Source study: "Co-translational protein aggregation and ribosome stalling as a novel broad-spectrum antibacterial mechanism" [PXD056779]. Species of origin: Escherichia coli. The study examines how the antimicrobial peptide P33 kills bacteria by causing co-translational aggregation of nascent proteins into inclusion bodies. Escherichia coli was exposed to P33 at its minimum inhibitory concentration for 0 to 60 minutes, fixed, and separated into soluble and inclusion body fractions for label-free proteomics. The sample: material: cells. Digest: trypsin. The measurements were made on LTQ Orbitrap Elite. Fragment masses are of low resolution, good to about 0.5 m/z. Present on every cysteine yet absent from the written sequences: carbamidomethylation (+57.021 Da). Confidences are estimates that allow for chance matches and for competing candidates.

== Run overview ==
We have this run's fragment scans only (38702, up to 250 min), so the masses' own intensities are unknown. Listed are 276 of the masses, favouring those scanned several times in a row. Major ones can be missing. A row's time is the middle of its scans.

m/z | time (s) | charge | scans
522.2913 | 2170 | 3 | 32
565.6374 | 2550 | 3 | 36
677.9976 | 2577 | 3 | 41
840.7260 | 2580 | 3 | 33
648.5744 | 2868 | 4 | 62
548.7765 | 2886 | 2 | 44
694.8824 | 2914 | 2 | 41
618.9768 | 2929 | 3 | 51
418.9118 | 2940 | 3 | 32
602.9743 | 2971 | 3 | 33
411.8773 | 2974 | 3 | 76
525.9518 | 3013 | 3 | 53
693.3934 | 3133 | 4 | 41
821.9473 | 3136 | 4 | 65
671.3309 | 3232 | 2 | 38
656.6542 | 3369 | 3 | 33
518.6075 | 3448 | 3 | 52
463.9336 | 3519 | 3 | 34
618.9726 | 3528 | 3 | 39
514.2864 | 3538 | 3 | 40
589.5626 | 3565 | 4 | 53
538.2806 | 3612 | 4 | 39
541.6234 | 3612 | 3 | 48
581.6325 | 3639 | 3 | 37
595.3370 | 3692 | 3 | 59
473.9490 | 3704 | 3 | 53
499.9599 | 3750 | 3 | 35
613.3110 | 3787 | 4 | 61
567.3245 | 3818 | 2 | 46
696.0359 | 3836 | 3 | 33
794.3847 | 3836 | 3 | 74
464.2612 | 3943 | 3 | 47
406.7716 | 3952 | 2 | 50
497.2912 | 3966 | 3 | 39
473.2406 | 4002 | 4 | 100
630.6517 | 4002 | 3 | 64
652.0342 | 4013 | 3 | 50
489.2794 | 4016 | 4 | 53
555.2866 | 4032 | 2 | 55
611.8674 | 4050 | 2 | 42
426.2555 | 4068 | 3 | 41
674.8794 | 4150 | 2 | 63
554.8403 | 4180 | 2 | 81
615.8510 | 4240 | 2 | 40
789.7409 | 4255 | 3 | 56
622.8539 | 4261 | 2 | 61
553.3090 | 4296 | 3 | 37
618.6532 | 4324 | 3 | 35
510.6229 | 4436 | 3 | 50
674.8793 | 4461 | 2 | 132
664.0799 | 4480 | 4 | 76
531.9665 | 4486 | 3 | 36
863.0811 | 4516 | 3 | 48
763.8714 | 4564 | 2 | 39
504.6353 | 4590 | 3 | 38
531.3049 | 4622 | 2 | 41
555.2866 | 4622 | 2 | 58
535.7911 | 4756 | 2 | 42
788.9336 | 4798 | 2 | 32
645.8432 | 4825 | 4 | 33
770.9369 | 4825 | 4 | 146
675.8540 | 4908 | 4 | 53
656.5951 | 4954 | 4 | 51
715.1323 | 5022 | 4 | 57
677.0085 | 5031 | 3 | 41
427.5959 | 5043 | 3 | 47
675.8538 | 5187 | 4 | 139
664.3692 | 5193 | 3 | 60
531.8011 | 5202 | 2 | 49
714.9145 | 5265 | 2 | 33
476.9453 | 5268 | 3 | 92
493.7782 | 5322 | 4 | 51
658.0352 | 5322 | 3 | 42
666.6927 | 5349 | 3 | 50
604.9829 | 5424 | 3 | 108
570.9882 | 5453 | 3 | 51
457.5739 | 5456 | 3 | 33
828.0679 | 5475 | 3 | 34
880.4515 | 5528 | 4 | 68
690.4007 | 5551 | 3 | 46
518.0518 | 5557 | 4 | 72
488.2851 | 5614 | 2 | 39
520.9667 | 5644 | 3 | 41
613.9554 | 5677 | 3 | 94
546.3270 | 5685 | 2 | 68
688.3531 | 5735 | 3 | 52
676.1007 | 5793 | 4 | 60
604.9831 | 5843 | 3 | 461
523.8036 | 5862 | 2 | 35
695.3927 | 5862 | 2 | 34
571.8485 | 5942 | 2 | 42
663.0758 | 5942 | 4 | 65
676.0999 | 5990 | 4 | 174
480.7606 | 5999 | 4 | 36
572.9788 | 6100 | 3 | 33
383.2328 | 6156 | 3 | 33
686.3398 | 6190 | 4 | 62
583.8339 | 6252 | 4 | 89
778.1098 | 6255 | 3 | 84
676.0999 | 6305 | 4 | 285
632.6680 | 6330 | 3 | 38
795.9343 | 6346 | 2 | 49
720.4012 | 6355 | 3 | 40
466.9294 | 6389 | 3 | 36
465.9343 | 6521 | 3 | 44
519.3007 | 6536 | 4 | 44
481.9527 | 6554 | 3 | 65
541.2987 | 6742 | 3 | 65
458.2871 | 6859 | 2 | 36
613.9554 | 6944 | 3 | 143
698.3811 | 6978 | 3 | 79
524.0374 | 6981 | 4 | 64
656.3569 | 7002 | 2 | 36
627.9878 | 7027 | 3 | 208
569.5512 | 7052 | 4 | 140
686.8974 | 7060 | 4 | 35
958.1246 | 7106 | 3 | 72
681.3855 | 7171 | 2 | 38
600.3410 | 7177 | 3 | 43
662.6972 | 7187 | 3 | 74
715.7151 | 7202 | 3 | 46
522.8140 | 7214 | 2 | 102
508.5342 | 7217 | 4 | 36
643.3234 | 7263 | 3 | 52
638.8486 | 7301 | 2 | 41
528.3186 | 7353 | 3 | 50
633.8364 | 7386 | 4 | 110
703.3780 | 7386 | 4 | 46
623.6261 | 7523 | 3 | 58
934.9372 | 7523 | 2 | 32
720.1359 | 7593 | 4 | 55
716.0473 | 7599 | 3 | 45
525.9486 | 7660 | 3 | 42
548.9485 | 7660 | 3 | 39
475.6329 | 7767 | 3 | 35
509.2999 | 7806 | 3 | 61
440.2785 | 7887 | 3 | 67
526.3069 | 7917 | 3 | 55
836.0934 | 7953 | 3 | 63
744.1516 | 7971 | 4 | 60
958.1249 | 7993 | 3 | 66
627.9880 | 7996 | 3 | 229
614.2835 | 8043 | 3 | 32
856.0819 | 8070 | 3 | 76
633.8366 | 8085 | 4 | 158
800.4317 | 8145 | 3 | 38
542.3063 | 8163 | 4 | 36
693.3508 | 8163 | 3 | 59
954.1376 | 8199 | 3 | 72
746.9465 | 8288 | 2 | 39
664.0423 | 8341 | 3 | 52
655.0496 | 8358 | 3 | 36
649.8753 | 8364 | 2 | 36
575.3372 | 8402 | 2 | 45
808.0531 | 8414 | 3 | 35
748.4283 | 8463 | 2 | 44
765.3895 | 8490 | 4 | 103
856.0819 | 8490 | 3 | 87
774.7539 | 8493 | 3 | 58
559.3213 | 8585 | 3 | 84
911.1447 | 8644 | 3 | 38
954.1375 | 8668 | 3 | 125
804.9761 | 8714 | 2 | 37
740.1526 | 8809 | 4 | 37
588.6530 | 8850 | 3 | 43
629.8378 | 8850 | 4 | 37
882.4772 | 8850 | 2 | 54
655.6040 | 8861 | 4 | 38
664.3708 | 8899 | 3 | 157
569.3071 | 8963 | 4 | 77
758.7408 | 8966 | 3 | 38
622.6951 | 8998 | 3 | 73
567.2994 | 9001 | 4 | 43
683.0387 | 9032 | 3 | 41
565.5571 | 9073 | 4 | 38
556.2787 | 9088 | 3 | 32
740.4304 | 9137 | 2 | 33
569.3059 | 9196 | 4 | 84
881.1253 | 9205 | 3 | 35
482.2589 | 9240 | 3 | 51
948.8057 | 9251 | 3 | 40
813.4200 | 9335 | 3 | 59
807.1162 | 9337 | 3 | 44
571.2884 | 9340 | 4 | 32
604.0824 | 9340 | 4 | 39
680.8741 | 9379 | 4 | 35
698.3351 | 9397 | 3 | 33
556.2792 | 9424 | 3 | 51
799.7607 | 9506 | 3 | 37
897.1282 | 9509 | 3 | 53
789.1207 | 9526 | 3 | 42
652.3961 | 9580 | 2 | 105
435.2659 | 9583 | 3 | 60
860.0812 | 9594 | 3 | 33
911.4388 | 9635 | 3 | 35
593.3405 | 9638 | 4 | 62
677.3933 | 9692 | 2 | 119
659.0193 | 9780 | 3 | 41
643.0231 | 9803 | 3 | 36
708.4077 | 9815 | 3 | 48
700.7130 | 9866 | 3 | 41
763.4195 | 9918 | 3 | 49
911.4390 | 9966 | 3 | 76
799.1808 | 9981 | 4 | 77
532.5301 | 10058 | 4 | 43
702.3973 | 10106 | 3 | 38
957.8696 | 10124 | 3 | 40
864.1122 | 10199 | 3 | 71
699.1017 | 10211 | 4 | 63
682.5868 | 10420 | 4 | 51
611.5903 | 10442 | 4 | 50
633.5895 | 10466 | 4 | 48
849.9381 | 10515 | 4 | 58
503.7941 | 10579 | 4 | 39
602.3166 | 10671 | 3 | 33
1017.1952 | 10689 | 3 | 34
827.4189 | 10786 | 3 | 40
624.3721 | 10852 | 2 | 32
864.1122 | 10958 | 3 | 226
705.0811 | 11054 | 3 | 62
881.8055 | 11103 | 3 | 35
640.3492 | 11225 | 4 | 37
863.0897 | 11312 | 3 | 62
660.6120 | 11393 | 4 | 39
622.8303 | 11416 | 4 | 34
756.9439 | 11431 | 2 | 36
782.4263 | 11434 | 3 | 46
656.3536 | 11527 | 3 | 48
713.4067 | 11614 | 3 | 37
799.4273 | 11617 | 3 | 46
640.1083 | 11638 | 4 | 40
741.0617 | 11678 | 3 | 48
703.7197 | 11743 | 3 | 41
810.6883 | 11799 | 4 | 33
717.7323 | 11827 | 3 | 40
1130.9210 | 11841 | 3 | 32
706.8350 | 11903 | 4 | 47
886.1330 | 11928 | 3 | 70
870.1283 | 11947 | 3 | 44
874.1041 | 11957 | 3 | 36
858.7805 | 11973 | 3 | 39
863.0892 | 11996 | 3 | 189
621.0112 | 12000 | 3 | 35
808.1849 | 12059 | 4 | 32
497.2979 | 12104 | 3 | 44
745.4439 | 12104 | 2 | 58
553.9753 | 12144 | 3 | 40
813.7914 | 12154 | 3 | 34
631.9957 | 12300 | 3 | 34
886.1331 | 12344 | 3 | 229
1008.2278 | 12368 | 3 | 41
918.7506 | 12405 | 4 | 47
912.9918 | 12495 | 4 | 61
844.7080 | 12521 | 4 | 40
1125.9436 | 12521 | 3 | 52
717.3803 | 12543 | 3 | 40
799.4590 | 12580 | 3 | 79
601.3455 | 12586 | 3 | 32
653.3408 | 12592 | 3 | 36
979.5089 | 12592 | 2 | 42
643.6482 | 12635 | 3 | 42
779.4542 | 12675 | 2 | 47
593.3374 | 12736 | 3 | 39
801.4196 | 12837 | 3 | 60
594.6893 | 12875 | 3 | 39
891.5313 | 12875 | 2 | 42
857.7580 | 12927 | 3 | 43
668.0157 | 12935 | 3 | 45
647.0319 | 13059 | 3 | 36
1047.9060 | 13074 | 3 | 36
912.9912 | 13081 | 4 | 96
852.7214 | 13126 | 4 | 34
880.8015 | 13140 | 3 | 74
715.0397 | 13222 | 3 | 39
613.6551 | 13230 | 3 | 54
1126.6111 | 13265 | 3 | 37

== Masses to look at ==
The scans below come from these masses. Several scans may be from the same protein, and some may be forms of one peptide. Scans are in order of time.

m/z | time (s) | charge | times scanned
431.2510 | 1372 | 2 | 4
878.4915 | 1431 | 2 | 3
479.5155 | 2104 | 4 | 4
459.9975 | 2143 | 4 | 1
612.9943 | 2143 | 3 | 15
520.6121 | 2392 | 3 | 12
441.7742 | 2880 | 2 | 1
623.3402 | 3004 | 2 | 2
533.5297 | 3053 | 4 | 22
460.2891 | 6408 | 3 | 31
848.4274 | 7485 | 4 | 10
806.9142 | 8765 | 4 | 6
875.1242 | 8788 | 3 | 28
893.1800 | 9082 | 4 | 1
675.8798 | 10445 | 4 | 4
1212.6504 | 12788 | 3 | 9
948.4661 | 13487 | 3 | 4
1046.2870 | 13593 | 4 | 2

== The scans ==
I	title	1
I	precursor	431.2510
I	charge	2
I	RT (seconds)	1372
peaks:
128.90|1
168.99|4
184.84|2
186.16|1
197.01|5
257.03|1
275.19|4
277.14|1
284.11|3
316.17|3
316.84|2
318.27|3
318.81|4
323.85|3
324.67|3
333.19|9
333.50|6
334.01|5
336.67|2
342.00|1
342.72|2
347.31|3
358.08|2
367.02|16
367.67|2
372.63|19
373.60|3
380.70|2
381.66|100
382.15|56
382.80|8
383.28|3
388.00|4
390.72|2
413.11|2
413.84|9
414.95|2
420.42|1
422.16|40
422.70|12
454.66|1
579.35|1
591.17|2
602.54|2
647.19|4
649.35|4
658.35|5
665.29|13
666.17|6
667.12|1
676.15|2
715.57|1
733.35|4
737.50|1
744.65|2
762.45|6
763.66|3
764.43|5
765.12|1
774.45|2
Proposed peptide: VPSFRAGK
Confidence: 99%
Interpreted peaks: {"b2": 197.01, "y3": 275.19, "b3": 284.11, "y6^2": 333.19, "y7-H2O^2": 372.63, "y7^2": 381.66, "b4-H2O": 413.11, "parent-H2O^2": 422.16, "b6": 658.35, "y6": 665.29, "y6 isotope": 666.17, "y7": 762.45}

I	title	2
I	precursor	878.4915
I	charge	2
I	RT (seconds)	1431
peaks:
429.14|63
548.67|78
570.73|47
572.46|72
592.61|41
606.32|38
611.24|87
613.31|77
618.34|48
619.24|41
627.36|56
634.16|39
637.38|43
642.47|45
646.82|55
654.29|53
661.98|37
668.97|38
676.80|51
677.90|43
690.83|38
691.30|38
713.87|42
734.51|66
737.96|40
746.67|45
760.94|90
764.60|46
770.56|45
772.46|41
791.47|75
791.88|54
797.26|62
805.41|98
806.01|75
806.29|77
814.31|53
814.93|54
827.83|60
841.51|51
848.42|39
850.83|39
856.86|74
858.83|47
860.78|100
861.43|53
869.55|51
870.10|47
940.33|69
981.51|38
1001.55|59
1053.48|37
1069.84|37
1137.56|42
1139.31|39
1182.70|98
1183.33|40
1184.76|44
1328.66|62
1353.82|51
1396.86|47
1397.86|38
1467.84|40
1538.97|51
Proposed peptide: TGRNPQTGKEITIAAAK
Confidence: 99%
Interpreted peaks: {"b4": 429.14, "b6": 654.29, "parent-H2O^2": 869.55, "y10": 1001.55, "b14": 1467.84}

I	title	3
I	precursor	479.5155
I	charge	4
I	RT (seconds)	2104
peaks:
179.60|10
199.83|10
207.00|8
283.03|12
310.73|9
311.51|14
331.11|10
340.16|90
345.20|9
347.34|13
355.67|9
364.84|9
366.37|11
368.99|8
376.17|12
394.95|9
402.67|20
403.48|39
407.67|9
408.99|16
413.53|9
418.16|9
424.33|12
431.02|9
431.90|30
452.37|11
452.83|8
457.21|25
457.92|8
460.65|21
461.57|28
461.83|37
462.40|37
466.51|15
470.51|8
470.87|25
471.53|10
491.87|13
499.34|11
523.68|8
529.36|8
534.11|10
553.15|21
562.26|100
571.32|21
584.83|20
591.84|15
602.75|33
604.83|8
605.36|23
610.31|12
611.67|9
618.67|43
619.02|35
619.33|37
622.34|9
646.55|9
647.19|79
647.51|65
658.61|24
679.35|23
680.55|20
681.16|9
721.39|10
Proposed peptide: VISHRVETGSGIGFGATVK
Confidence: 90%
Interpreted peaks: {"y7^2": 340.16, "y3": 347.34, "y4": 418.16, "b8^2": 461.83, "b16^3": 523.68, "b11^2": 562.26, "b12^2": 618.67, "y6": 622.34, "b13^2": 647.19, "y7": 679.35}

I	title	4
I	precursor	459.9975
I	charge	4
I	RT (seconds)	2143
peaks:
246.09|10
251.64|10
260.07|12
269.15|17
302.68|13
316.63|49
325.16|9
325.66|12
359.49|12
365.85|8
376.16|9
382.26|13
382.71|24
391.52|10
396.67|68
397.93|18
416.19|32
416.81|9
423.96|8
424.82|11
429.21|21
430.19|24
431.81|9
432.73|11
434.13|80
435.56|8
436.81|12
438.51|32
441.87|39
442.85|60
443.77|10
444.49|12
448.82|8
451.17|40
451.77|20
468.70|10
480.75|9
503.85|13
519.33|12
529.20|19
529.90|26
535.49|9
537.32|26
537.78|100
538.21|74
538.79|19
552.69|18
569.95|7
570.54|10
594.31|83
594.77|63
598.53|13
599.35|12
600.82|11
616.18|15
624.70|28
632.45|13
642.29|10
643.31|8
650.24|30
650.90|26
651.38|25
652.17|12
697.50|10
Proposed peptide: HLNATIINEGDINTRR
Confidence: 90%
Interpreted peaks: {"y10^3": 396.67, "y7^2": 416.19, "y8^2": 480.75, "b9^2": 503.85, "b5": 537.32, "y9^2": 537.78, "y10^2": 594.31, "b6": 650.24, "y11^2": 650.90}

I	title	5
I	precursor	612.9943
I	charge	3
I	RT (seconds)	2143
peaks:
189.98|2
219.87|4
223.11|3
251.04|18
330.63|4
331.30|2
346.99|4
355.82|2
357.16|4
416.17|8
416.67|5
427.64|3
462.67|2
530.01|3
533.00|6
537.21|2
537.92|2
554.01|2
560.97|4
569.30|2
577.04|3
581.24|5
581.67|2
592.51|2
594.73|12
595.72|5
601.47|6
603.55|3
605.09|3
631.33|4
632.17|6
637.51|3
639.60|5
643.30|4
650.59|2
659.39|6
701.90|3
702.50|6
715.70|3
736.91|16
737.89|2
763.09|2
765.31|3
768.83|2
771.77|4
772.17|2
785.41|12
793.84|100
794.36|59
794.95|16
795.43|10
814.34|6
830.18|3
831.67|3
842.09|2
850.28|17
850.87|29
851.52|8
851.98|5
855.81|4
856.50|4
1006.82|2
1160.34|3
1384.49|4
Same neutral mass as scan 4, at another charge and at about the same time. Recurring here: scan 4's b5, y9^2 and y10^2.
Proposed peptide: HLNATIINEGDINTRR
Confidence: 99%
Interpreted peaks: {"a2": 223.11, "b2": 251.04, "y2": 331.30, "b5": 537.21, "y9^2": 537.92, "y10^2": 594.73, "y5": 659.39, "y13^2": 736.91, "y14-NH3^2 or y14-H2O^2": 785.41, "y14^2": 793.84, "y7-NH3": 814.34, "y15^2": 850.87}

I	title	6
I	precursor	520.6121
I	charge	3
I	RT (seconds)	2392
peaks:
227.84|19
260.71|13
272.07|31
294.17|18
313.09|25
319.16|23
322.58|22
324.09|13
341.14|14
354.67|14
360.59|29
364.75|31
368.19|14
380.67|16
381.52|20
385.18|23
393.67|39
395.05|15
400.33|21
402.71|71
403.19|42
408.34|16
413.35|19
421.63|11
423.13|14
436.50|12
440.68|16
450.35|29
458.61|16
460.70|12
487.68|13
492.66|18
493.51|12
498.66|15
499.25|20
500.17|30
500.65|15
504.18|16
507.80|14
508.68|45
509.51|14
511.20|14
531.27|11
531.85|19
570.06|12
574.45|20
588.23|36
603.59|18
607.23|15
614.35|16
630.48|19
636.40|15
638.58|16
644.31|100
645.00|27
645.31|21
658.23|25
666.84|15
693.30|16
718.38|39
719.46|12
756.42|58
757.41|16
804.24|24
Proposed peptide: VKIASSGLCGSDLPR
Confidence: 99%
Interpreted peaks: {"y2": 272.07, "b7^2 or y6^2": 322.58, "b3": 341.14, "y3-NH3": 368.19, "y3": 385.18, "y7^2": 402.71, "b5": 499.25, "y4": 500.17, "y10^2 or b11^2": 531.27, "b12^2": 588.23, "y6": 644.31, "b13^2": 645.00, "y13^2": 666.84, "b14^2": 693.30, "b8": 756.42, "b8 isotope": 757.41, "y7": 804.24}

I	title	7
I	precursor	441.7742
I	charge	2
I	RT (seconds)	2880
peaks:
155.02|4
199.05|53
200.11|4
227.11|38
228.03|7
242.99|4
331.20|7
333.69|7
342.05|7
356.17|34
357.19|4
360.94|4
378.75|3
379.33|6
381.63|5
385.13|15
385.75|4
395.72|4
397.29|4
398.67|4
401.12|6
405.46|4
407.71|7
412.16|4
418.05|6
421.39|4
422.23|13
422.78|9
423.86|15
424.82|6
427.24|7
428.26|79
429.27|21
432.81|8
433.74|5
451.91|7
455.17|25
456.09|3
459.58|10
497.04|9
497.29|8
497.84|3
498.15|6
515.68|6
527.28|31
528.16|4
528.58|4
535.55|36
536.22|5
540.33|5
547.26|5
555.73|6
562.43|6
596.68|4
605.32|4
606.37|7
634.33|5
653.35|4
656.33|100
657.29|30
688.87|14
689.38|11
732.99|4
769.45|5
Proposed peptide: ILEVPVGR
Confidence: 99%
Interpreted peaks: {"a2": 199.05, "b2": 227.11, "y3": 331.20, "b3": 356.17, "b3 isotope": 357.19, "y7^2": 385.13, "a4": 427.24, "y4": 428.26, "y4 isotope": 429.27, "b4": 455.17, "b4 isotope": 456.09, "y5": 527.28, "y5 isotope": 528.16, "y6": 656.33, "y6 isotope": 657.29, "y7": 769.45}

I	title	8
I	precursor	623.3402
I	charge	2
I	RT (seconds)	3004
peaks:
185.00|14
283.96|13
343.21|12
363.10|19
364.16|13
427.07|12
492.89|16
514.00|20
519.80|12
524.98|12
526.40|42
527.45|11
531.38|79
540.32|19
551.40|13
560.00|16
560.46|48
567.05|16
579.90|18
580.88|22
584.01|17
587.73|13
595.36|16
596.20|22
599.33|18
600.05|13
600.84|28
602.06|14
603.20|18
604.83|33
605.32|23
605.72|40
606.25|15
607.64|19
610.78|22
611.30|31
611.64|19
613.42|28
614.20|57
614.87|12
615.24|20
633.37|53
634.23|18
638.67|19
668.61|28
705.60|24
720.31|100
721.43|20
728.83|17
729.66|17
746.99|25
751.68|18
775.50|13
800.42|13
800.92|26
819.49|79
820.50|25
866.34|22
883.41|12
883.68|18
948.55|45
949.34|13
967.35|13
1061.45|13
Proposed peptide: ALLEVSGNVTDK
Confidence: 99%
Interpreted peaks: {"y3": 363.10, "b5": 526.40, "b5 isotope": 527.45, "y10^2": 531.38, "b6-H2O": 595.36, "b6": 613.42, "parent-H2O^2": 614.20, "y6": 633.37, "y6 isotope": 634.23, "y7": 720.31, "y7 isotope": 721.43, "y8": 819.49, "y8 isotope": 820.50, "b9": 883.68, "y9": 948.55}

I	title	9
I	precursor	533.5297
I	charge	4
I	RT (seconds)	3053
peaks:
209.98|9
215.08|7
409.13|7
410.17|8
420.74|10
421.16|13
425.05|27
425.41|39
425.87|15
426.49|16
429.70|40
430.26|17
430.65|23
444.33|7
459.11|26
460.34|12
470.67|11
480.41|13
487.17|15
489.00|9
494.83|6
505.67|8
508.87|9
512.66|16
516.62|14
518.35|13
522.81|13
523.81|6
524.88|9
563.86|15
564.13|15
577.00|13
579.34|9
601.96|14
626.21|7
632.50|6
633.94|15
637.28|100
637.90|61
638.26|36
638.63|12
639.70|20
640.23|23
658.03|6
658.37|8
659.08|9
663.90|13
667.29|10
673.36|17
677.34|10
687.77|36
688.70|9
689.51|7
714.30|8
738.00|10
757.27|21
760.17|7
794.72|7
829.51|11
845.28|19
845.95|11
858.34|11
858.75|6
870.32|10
Proposed peptide: ITNITDVTPIPHN[Deamidated]GCRPPK
Confidence: 95%
Interpreted peaks: {"b2": 215.08, "y11^3": 425.41, "b8^2": 429.70, "y12^3": 459.11, "y11^2": 637.28, "b6": 658.37, "y12^2": 687.77, "y6": 714.30, "b7": 757.27, "y7": 829.51, "y15^2": 845.28, "b8": 858.34}

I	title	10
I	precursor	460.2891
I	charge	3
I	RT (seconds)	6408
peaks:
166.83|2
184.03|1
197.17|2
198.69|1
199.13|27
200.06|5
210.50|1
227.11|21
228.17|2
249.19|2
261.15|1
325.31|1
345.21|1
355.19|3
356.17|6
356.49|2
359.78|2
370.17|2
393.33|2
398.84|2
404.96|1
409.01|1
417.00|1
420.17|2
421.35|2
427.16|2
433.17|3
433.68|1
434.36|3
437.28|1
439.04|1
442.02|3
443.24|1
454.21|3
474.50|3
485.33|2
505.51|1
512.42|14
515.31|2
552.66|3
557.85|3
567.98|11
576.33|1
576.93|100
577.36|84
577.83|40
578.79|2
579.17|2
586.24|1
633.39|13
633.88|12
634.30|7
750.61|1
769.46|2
Proposed peptide: ILEVPVGRGLLGR
Confidence: 99%
Interpreted peaks: {"a2": 199.13, "b2": 227.11, "b3": 356.17, "y10^2": 512.42, "y5": 515.31, "y11-H2O^2": 567.98, "y11^2": 576.93, "y12^2": 633.88}

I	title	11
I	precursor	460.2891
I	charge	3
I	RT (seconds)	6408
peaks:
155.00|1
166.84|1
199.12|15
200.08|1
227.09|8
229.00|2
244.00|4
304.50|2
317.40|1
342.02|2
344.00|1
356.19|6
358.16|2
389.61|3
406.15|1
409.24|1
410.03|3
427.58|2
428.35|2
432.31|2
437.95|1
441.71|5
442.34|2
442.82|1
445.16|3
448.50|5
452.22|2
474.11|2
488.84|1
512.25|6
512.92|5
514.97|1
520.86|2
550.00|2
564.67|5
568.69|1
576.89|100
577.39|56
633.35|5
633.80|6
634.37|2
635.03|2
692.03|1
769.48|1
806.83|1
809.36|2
Same precursor as scan 10 and at about the same time. Recurring here: scan 10's b2, b3, y10^2 and y11^2.
Proposed peptide: ILEVPVGRGLLGR
Confidence: 90%
Interpreted peaks: {"a2": 199.12, "b2": 227.09, "b3": 356.19, "y10^2": 512.25, "y11^2": 576.89}

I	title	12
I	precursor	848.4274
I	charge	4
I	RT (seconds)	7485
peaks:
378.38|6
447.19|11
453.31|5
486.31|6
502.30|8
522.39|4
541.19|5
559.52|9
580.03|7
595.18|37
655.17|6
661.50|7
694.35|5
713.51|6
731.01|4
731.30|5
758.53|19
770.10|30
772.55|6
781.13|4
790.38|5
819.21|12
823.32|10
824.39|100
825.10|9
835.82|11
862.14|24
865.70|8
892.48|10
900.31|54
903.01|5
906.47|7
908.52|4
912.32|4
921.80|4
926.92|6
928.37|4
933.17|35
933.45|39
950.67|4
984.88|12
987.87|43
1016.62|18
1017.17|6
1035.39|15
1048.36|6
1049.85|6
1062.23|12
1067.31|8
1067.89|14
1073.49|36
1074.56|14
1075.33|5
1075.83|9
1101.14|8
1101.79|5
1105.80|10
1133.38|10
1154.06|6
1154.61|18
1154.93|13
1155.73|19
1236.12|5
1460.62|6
Proposed peptide: unassigned

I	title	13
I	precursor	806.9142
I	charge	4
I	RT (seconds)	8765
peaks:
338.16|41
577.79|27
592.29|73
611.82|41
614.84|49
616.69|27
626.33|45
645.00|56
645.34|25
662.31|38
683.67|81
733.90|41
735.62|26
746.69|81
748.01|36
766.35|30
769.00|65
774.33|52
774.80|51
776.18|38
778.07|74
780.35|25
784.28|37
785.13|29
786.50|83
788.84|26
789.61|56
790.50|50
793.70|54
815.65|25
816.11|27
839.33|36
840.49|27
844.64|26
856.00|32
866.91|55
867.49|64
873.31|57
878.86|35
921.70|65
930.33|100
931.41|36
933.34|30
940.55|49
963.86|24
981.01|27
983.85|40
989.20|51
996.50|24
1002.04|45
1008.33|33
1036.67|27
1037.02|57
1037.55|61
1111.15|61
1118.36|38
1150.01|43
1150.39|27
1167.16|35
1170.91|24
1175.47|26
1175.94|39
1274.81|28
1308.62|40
Proposed peptide: RGDYAVNVNYNVQNAGEKPLEISTFGQLK
Confidence: 99%
Interpreted peaks: {"y5": 592.29, "b6-NH3": 645.34, "b6": 662.31, "y14^2": 774.33, "b7": 776.18, "y7": 780.35, "y21^3": 784.28, "b22^3": 816.11, "y16^2": 866.91, "y17^2": 930.33, "b17^2": 933.34, "b19-H2O^2": 1036.67, "y19^2": 1037.02, "y21^2": 1175.94}

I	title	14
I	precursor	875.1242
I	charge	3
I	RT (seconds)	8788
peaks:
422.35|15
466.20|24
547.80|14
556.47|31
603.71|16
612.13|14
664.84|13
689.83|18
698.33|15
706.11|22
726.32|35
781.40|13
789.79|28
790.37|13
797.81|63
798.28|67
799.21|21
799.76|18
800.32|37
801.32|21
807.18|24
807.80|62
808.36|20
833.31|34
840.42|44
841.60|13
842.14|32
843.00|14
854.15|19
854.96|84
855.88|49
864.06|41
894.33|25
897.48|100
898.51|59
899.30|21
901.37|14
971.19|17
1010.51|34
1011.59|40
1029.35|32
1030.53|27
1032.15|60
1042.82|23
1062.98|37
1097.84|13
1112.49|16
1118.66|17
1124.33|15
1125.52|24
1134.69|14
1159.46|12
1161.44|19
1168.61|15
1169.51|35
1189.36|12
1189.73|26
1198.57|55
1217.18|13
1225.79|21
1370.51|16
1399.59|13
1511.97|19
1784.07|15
Proposed peptide: TKPIVFSGAQPSGELTIGNYM[Oxidation]GALR
Confidence: 90%
Interpreted peaks: {"b4-H2O": 422.35, "y10^2": 556.47, "y13^2": 706.11, "y6": 726.32, "y15^2": 798.28, "b16^2": 807.80, "y7": 840.42, "y7 isotope": 841.60, "b17-H2O^2": 854.96, "b17^2": 864.06, "y8 or y17^2": 897.48, "b9": 901.37, "y9": 1010.51, "b10-H2O": 1011.59, "y20^2": 1042.82, "b23^2": 1168.61, "b14": 1399.59, "b18": 1784.07}

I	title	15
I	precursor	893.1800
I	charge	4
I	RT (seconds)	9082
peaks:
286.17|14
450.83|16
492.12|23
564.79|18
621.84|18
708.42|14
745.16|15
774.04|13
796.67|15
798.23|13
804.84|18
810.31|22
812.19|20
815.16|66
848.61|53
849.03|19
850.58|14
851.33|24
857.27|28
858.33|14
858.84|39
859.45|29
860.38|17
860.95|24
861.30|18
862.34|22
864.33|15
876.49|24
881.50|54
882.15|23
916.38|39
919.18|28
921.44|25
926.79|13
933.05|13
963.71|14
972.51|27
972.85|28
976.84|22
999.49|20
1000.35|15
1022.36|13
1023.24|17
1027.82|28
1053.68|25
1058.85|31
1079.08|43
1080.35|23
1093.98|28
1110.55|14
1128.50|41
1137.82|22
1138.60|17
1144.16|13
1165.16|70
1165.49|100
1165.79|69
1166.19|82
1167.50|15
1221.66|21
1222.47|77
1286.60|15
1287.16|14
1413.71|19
Proposed peptide: AGHLTYLGDAEIGDNVNIGAGTITCNYDGANKFK
Confidence: 90%
Interpreted peaks: {"b11^2": 564.79, "y23^3": 815.16, "y16^2": 858.84, "y25^3": 881.50, "y18^2": 972.85, "b10": 999.49, "b10 isotope": 1000.35, "y19^2": 1022.36, "y20^2": 1079.08, "b11-H2O": 1110.55, "b11": 1128.50, "y22^2": 1165.49, "y23^2": 1221.66, "y24^2": 1286.60, "b14": 1413.71}

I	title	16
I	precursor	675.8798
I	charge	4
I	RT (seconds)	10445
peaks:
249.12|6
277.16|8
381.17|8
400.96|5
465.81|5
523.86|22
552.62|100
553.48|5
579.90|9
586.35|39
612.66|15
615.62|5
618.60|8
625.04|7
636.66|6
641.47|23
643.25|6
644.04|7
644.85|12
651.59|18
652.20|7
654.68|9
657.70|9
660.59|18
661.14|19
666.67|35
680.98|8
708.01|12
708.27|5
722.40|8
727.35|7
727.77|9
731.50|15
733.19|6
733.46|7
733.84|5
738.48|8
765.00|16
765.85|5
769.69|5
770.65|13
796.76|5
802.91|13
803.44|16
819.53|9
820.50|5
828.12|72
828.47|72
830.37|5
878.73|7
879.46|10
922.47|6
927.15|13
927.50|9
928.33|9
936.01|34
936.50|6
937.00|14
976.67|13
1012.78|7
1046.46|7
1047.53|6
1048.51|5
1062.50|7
Proposed peptide: YINIGVAVDTPNGLVVPVFKDVN[Deamidated]KK
Confidence: 50%
Close rivals: YINIGVAVDTPN[Deamidated]GLVVPVFKDVNKK (confidence 10%); none of these (confidence 40%)
The fragments leave the site open.
Interpreted peaks, taking the likeliest candidate: {"b2": 277.16, "y15^3": 552.62, "y16^3": 586.35, "y18^3 or b13^2": 657.70, "b6": 660.59, "b7": 731.50, "y15^2": 828.12, "b8": 830.37, "y16^2": 878.73, "y7": 879.46, "y17-H2O^2": 927.15, "y17^2": 936.01, "b10": 1046.46}

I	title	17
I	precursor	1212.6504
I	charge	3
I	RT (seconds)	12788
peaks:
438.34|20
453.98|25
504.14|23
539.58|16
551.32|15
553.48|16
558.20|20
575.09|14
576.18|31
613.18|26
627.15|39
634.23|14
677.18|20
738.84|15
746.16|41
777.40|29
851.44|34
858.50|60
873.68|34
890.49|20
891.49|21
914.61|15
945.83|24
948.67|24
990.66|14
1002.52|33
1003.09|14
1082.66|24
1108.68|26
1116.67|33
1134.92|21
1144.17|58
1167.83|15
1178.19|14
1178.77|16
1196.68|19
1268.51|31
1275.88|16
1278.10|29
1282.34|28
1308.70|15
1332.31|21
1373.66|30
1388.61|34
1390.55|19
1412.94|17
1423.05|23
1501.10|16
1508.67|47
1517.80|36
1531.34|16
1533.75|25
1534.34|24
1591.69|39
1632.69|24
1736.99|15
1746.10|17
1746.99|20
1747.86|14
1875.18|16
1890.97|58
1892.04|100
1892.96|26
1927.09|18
Proposed peptide: ITLQN[Deamidated]GKLNVPENPIIPYIEGDGIGVDVTPAM[Oxidation]LK
Confidence: 50%
Close rivals: ITLQNGKLN[Deamidated]VPENPIIPYIEGDGIGVDVTPAM[Oxidation]LK (confidence 25%); ITLQ[Deamidated]NGKLNVPENPIIPYIEGDGIGVDVTPAM[Oxidation]LK (confidence 5%); ITLQNGKLNVPEN[Deamidated]PIIPYIEGDGIGVDVTPAM[Oxidation]LK (confidence 5%); none of these (confidence 15%)
The fragments leave the site open.
Interpreted peaks, taking the likeliest candidate: {"b4-H2O": 438.34, "y5": 575.09, "b8-H2O": 851.44, "b16^2": 873.68, "y8": 890.49, "y18^2": 945.83, "y19^2": 1002.52, "b10": 1082.66, "b21-H2O^2": 1144.17, "y24^2": 1278.10, "b12": 1308.70, "b26^2": 1373.66, "y14": 1388.61, "y15": 1517.80, "b29^2": 1531.34, "y29^2": 1533.75, "b16": 1746.10, "b16 isotope": 1746.99, "y18": 1890.97}

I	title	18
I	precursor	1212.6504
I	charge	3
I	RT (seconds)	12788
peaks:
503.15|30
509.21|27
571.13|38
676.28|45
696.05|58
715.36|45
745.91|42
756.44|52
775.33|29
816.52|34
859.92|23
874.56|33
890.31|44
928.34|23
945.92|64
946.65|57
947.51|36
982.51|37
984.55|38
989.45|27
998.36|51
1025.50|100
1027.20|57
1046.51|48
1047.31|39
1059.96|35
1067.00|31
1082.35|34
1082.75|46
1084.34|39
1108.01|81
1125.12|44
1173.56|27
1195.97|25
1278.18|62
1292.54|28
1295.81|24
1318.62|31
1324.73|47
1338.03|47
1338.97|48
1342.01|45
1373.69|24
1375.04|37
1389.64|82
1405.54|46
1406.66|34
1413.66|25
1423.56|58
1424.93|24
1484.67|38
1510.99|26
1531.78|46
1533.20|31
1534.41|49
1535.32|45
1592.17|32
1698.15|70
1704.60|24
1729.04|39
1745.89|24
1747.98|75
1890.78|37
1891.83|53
Proposed peptide: ITLQN[Deamidated]GKLNVPENPIIPYIEGDGIGVDVTPAM[Oxidation]LK
Confidence: 70%
Close rivals: ITLQ[Deamidated]NGKLNVPENPIIPYIEGDGIGVDVTPAM[Oxidation]LK (confidence 10%); ITLQNGKLNVPEN[Deamidated]PIIPYIEGDGIGVDVTPAM[Oxidation]LK (confidence 5%); none of these (confidence 15%)
The fragments leave the site open.
Interpreted peaks, taking the likeliest candidate: {"b5": 571.13, "y6": 676.28, "b7": 756.44, "y7": 775.33, "y8": 890.31, "y18^2": 945.92, "y9": 989.45, "y10": 1046.51, "y10 isotope": 1047.31, "b19^2": 1059.96, "b10": 1082.75, "y21^2": 1108.01, "b24^2": 1295.81, "b26^2": 1373.69, "b29^2": 1531.78, "y29^2": 1533.20, "b16 or b33^2": 1745.89, "y18": 1890.78, "y18 isotope": 1891.83}

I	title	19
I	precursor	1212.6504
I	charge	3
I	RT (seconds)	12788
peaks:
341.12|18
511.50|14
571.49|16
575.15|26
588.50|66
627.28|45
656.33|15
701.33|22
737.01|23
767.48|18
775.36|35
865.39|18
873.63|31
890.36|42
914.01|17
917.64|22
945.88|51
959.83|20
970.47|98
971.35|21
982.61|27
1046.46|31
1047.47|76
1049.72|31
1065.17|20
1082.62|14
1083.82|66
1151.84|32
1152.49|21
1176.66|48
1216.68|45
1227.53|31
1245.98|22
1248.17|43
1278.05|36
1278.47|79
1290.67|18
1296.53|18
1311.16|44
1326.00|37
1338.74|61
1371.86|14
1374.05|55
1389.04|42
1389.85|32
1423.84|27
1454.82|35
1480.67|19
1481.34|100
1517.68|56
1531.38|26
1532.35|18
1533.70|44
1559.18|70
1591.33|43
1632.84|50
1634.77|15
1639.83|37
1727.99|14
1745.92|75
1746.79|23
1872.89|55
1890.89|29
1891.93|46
Proposed peptide: ITLQN[Deamidated]GKLNVPENPIIPYIEGDGIGVDVTPAM[Oxidation]LK
Confidence: 55%
Close rivals: ITLQNGKLNVPEN[Deamidated]PIIPYIEGDGIGVDVTPAM[Oxidation]LK (confidence 15%); ITLQNGKLN[Deamidated]VPENPIIPYIEGDGIGVDVTPAM[Oxidation]LK (confidence 10%); ITLQ[Deamidated]NGKLNVPENPIIPYIEGDGIGVDVTPAM[Oxidation]LK (confidence 5%); none of these (confidence 15%)
The fragments leave the site open.
Interpreted peaks, taking the likeliest candidate: {"y5": 575.15, "y7": 775.36, "b16^2": 873.63, "y8": 890.36, "y18^2": 945.88, "y10": 1046.46, "b10": 1082.62, "y12": 1216.68, "y24^2": 1278.05, "b12-H2O": 1290.67, "b26^2": 1374.05, "b28^2": 1480.67, "y15": 1517.68, "b29^2": 1531.38, "y29^2": 1533.70, "b15": 1632.84, "b16-H2O": 1727.99, "b16": 1745.92, "b16 isotope": 1746.79, "y18": 1890.89}

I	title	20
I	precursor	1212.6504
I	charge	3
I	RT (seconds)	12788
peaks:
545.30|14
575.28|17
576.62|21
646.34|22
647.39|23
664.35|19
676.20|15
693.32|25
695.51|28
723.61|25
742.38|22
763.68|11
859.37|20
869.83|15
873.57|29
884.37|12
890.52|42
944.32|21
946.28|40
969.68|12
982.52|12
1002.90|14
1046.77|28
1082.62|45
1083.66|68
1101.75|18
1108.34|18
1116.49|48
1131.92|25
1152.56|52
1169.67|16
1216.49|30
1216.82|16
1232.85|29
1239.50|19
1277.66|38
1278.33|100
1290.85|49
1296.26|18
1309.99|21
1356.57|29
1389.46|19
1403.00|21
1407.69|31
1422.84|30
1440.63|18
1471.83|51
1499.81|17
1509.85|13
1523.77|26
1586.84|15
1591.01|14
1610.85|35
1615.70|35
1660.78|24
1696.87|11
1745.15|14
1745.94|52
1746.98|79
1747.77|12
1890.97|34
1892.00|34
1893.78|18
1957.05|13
Proposed peptide: ITLQN[Deamidated]GKLNVPENPIIPYIEGDGIGVDVTPAM[Oxidation]LK
Confidence: 70%
Close rivals: ITLQNGKLN[Deamidated]VPENPIIPYIEGDGIGVDVTPAM[Oxidation]LK (confidence 5%); none of these (confidence 25%)
The fragments leave the site open.
Interpreted peaks, taking the likeliest candidate: {"y5": 575.28, "y6": 676.20, "b16^2 or y8-NH3": 873.57, "y8": 890.52, "y18^2": 946.28, "y19^2": 1002.90, "y10": 1046.77, "b10": 1082.62, "y12": 1216.49, "b23^2": 1239.50, "y24^2": 1277.66, "b13": 1422.84, "y27^2": 1440.63, "b28-H2O^2": 1471.83, "y15-H2O": 1499.81, "y30^2": 1591.01, "b31^2": 1615.70, "y18": 1890.97, "y18 isotope": 1892.00}

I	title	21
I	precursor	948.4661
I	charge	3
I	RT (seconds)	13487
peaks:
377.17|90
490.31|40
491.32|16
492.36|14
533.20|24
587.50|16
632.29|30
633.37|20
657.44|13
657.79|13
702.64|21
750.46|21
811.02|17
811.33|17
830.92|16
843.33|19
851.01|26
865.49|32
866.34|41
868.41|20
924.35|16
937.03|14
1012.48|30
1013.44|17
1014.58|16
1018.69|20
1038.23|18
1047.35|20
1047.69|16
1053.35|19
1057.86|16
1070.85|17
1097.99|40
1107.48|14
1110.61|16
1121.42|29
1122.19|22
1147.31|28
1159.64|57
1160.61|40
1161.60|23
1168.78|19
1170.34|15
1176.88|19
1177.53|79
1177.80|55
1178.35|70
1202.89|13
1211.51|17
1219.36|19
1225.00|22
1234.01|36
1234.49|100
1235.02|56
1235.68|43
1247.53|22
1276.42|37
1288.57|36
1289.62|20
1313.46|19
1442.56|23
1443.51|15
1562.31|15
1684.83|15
Proposed peptide: YLQQVNESFGFELEFFDFLLTEK
Confidence: 99%
Interpreted peaks: {"y3": 377.17, "y4": 490.31, "y4 isotope": 491.32, "b4": 533.20, "b5": 632.29, "b11^2": 657.79, "y6": 750.46, "b14^2": 843.33, "y7": 865.49, "y14^2": 868.41, "y8": 1012.48, "y8 isotope": 1013.44, "b17^2": 1047.35, "b18^2": 1121.42, "y9": 1159.64, "y9 isotope": 1160.61, "b19^2": 1177.53, "b20-H2O^2": 1225.00, "b20^2": 1234.49, "y10": 1288.57, "y10 isotope": 1289.62, "b11": 1313.46, "b12": 1442.56, "b12 isotope": 1443.51, "b14": 1684.83}

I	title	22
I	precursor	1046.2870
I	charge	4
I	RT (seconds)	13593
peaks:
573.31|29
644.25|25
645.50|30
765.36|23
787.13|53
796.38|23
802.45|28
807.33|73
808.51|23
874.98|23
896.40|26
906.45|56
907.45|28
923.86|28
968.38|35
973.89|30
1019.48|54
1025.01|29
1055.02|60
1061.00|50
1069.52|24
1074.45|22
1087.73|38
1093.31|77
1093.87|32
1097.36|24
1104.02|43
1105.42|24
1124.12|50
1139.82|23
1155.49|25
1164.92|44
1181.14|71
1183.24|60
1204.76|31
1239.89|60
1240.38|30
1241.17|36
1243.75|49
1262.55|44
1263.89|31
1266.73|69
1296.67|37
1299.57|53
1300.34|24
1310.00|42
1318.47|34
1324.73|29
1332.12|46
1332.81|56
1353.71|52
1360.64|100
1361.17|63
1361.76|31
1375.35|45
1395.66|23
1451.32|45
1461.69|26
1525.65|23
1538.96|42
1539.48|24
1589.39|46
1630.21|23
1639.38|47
Proposed peptide: LFNDDYFQPLRDELAVVAEELNAGSIEQVVYAWVLR
Confidence: 90%
Interpreted peaks: {"y4": 573.31, "y5": 644.25, "y6": 807.33, "y6 isotope": 808.51, "y7": 906.45, "y7 isotope": 907.45, "y17^2": 973.89, "y19^2": 1074.45, "b20^2": 1183.24, "b21^2": 1239.89, "y10": 1262.55, "b22^2": 1296.67, "b23^2": 1332.12, "b24^2": 1360.64, "b25-NH3^2 or b25-H2O^2": 1395.66, "b27^2": 1525.65, "b28^2": 1589.39, "b29-NH3^2 or b29-H2O^2": 1630.21}

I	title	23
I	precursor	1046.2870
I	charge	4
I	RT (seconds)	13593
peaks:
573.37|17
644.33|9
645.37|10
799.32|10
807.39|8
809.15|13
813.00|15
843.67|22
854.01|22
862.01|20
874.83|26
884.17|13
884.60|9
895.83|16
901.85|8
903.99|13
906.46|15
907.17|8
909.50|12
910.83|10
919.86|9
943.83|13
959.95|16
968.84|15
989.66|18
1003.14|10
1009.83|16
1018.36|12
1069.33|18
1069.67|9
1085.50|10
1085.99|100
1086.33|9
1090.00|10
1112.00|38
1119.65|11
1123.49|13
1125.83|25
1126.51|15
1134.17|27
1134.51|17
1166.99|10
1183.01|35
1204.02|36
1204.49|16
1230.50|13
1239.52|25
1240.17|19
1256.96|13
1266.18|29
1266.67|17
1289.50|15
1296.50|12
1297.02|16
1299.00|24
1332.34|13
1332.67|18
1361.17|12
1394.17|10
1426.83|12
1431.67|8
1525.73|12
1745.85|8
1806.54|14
Same precursor as scan 22 and at about the same time. Shared peaks include scan 22's b21^2, b22^2, b23^2, b27^2, y4, y5, y6 and y7.
Proposed peptide: LFNDDYFQPLRDELAVVAEELNAGSIEQVVYAWVLR
Confidence: 90%
Interpreted peaks: {"y4": 573.37, "y5": 644.33, "y6": 807.39, "b14^2": 884.17, "y7": 906.46, "y16^2": 909.50, "b9-NH3 or y20^2": 1123.49, "b20^2": 1183.01, "b21^2": 1239.52, "b22^2": 1297.02, "b23^2": 1332.34, "b27^2": 1525.73}

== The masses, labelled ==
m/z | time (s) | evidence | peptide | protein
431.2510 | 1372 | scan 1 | VPSFRAGK | hupB
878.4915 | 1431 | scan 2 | TGRNPQTGKEITIAAAK | hupB
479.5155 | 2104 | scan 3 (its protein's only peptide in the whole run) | VISHRVETGSGIGFGATVK | clpX (rests on one peptide)
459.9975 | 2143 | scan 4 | HLNATIINEGDINTRR | pta
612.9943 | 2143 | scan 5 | HLNATIINEGDINTRR | pta
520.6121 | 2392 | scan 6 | VKIASSGLCGSDLPR | gatD
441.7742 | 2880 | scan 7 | ILEVPVGR | atpA
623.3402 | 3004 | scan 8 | ALLEVSGNVTDK | nadC
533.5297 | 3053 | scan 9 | ITNITDVTPIPHN[Deamidated]GCRPPK | rpsK
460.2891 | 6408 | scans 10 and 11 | ILEVPVGRGLLGR | atpA
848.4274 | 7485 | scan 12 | no label | -
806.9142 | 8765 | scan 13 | RGDYAVNVNYNVQNAGEKPLEISTFGQLK | yidC
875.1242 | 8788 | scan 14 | TKPIVFSGAQPSGELTIGNYM[Oxidation]GALR | trpS
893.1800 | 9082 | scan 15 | AGHLTYLGDAEIGDNVNIGAGTITCNYDGANKFK | glmU
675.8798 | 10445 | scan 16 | YINIGVAVDTPNGLVVPVFKDVN[Deamidated]KK (uncertain) | aceF, if the peptide is right
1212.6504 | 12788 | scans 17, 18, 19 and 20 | ITLQN[Deamidated]GKLNVPENPIIPYIEGDGIGVDVTPAM[Oxidation]LK (uncertain) | icd, if the peptide is right
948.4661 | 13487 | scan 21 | YLQQVNESFGFELEFFDFLLTEK | ldhA
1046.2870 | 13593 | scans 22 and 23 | LFNDDYFQPLRDELAVVAEELNAGSIEQVVYAWVLR | ydhF

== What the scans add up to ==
- Scans 1 and 2: 2 peptides of DNA-binding protein HU-beta (hupB, P0ACF6). These scans cover residues 59-83 of its 90 residues.
- Scans 7, 10 and 11: 2 peptides of ATP synthase subunit alpha (atpA, P0ABB2). These scans cover residues 94-106 of its 513 residues.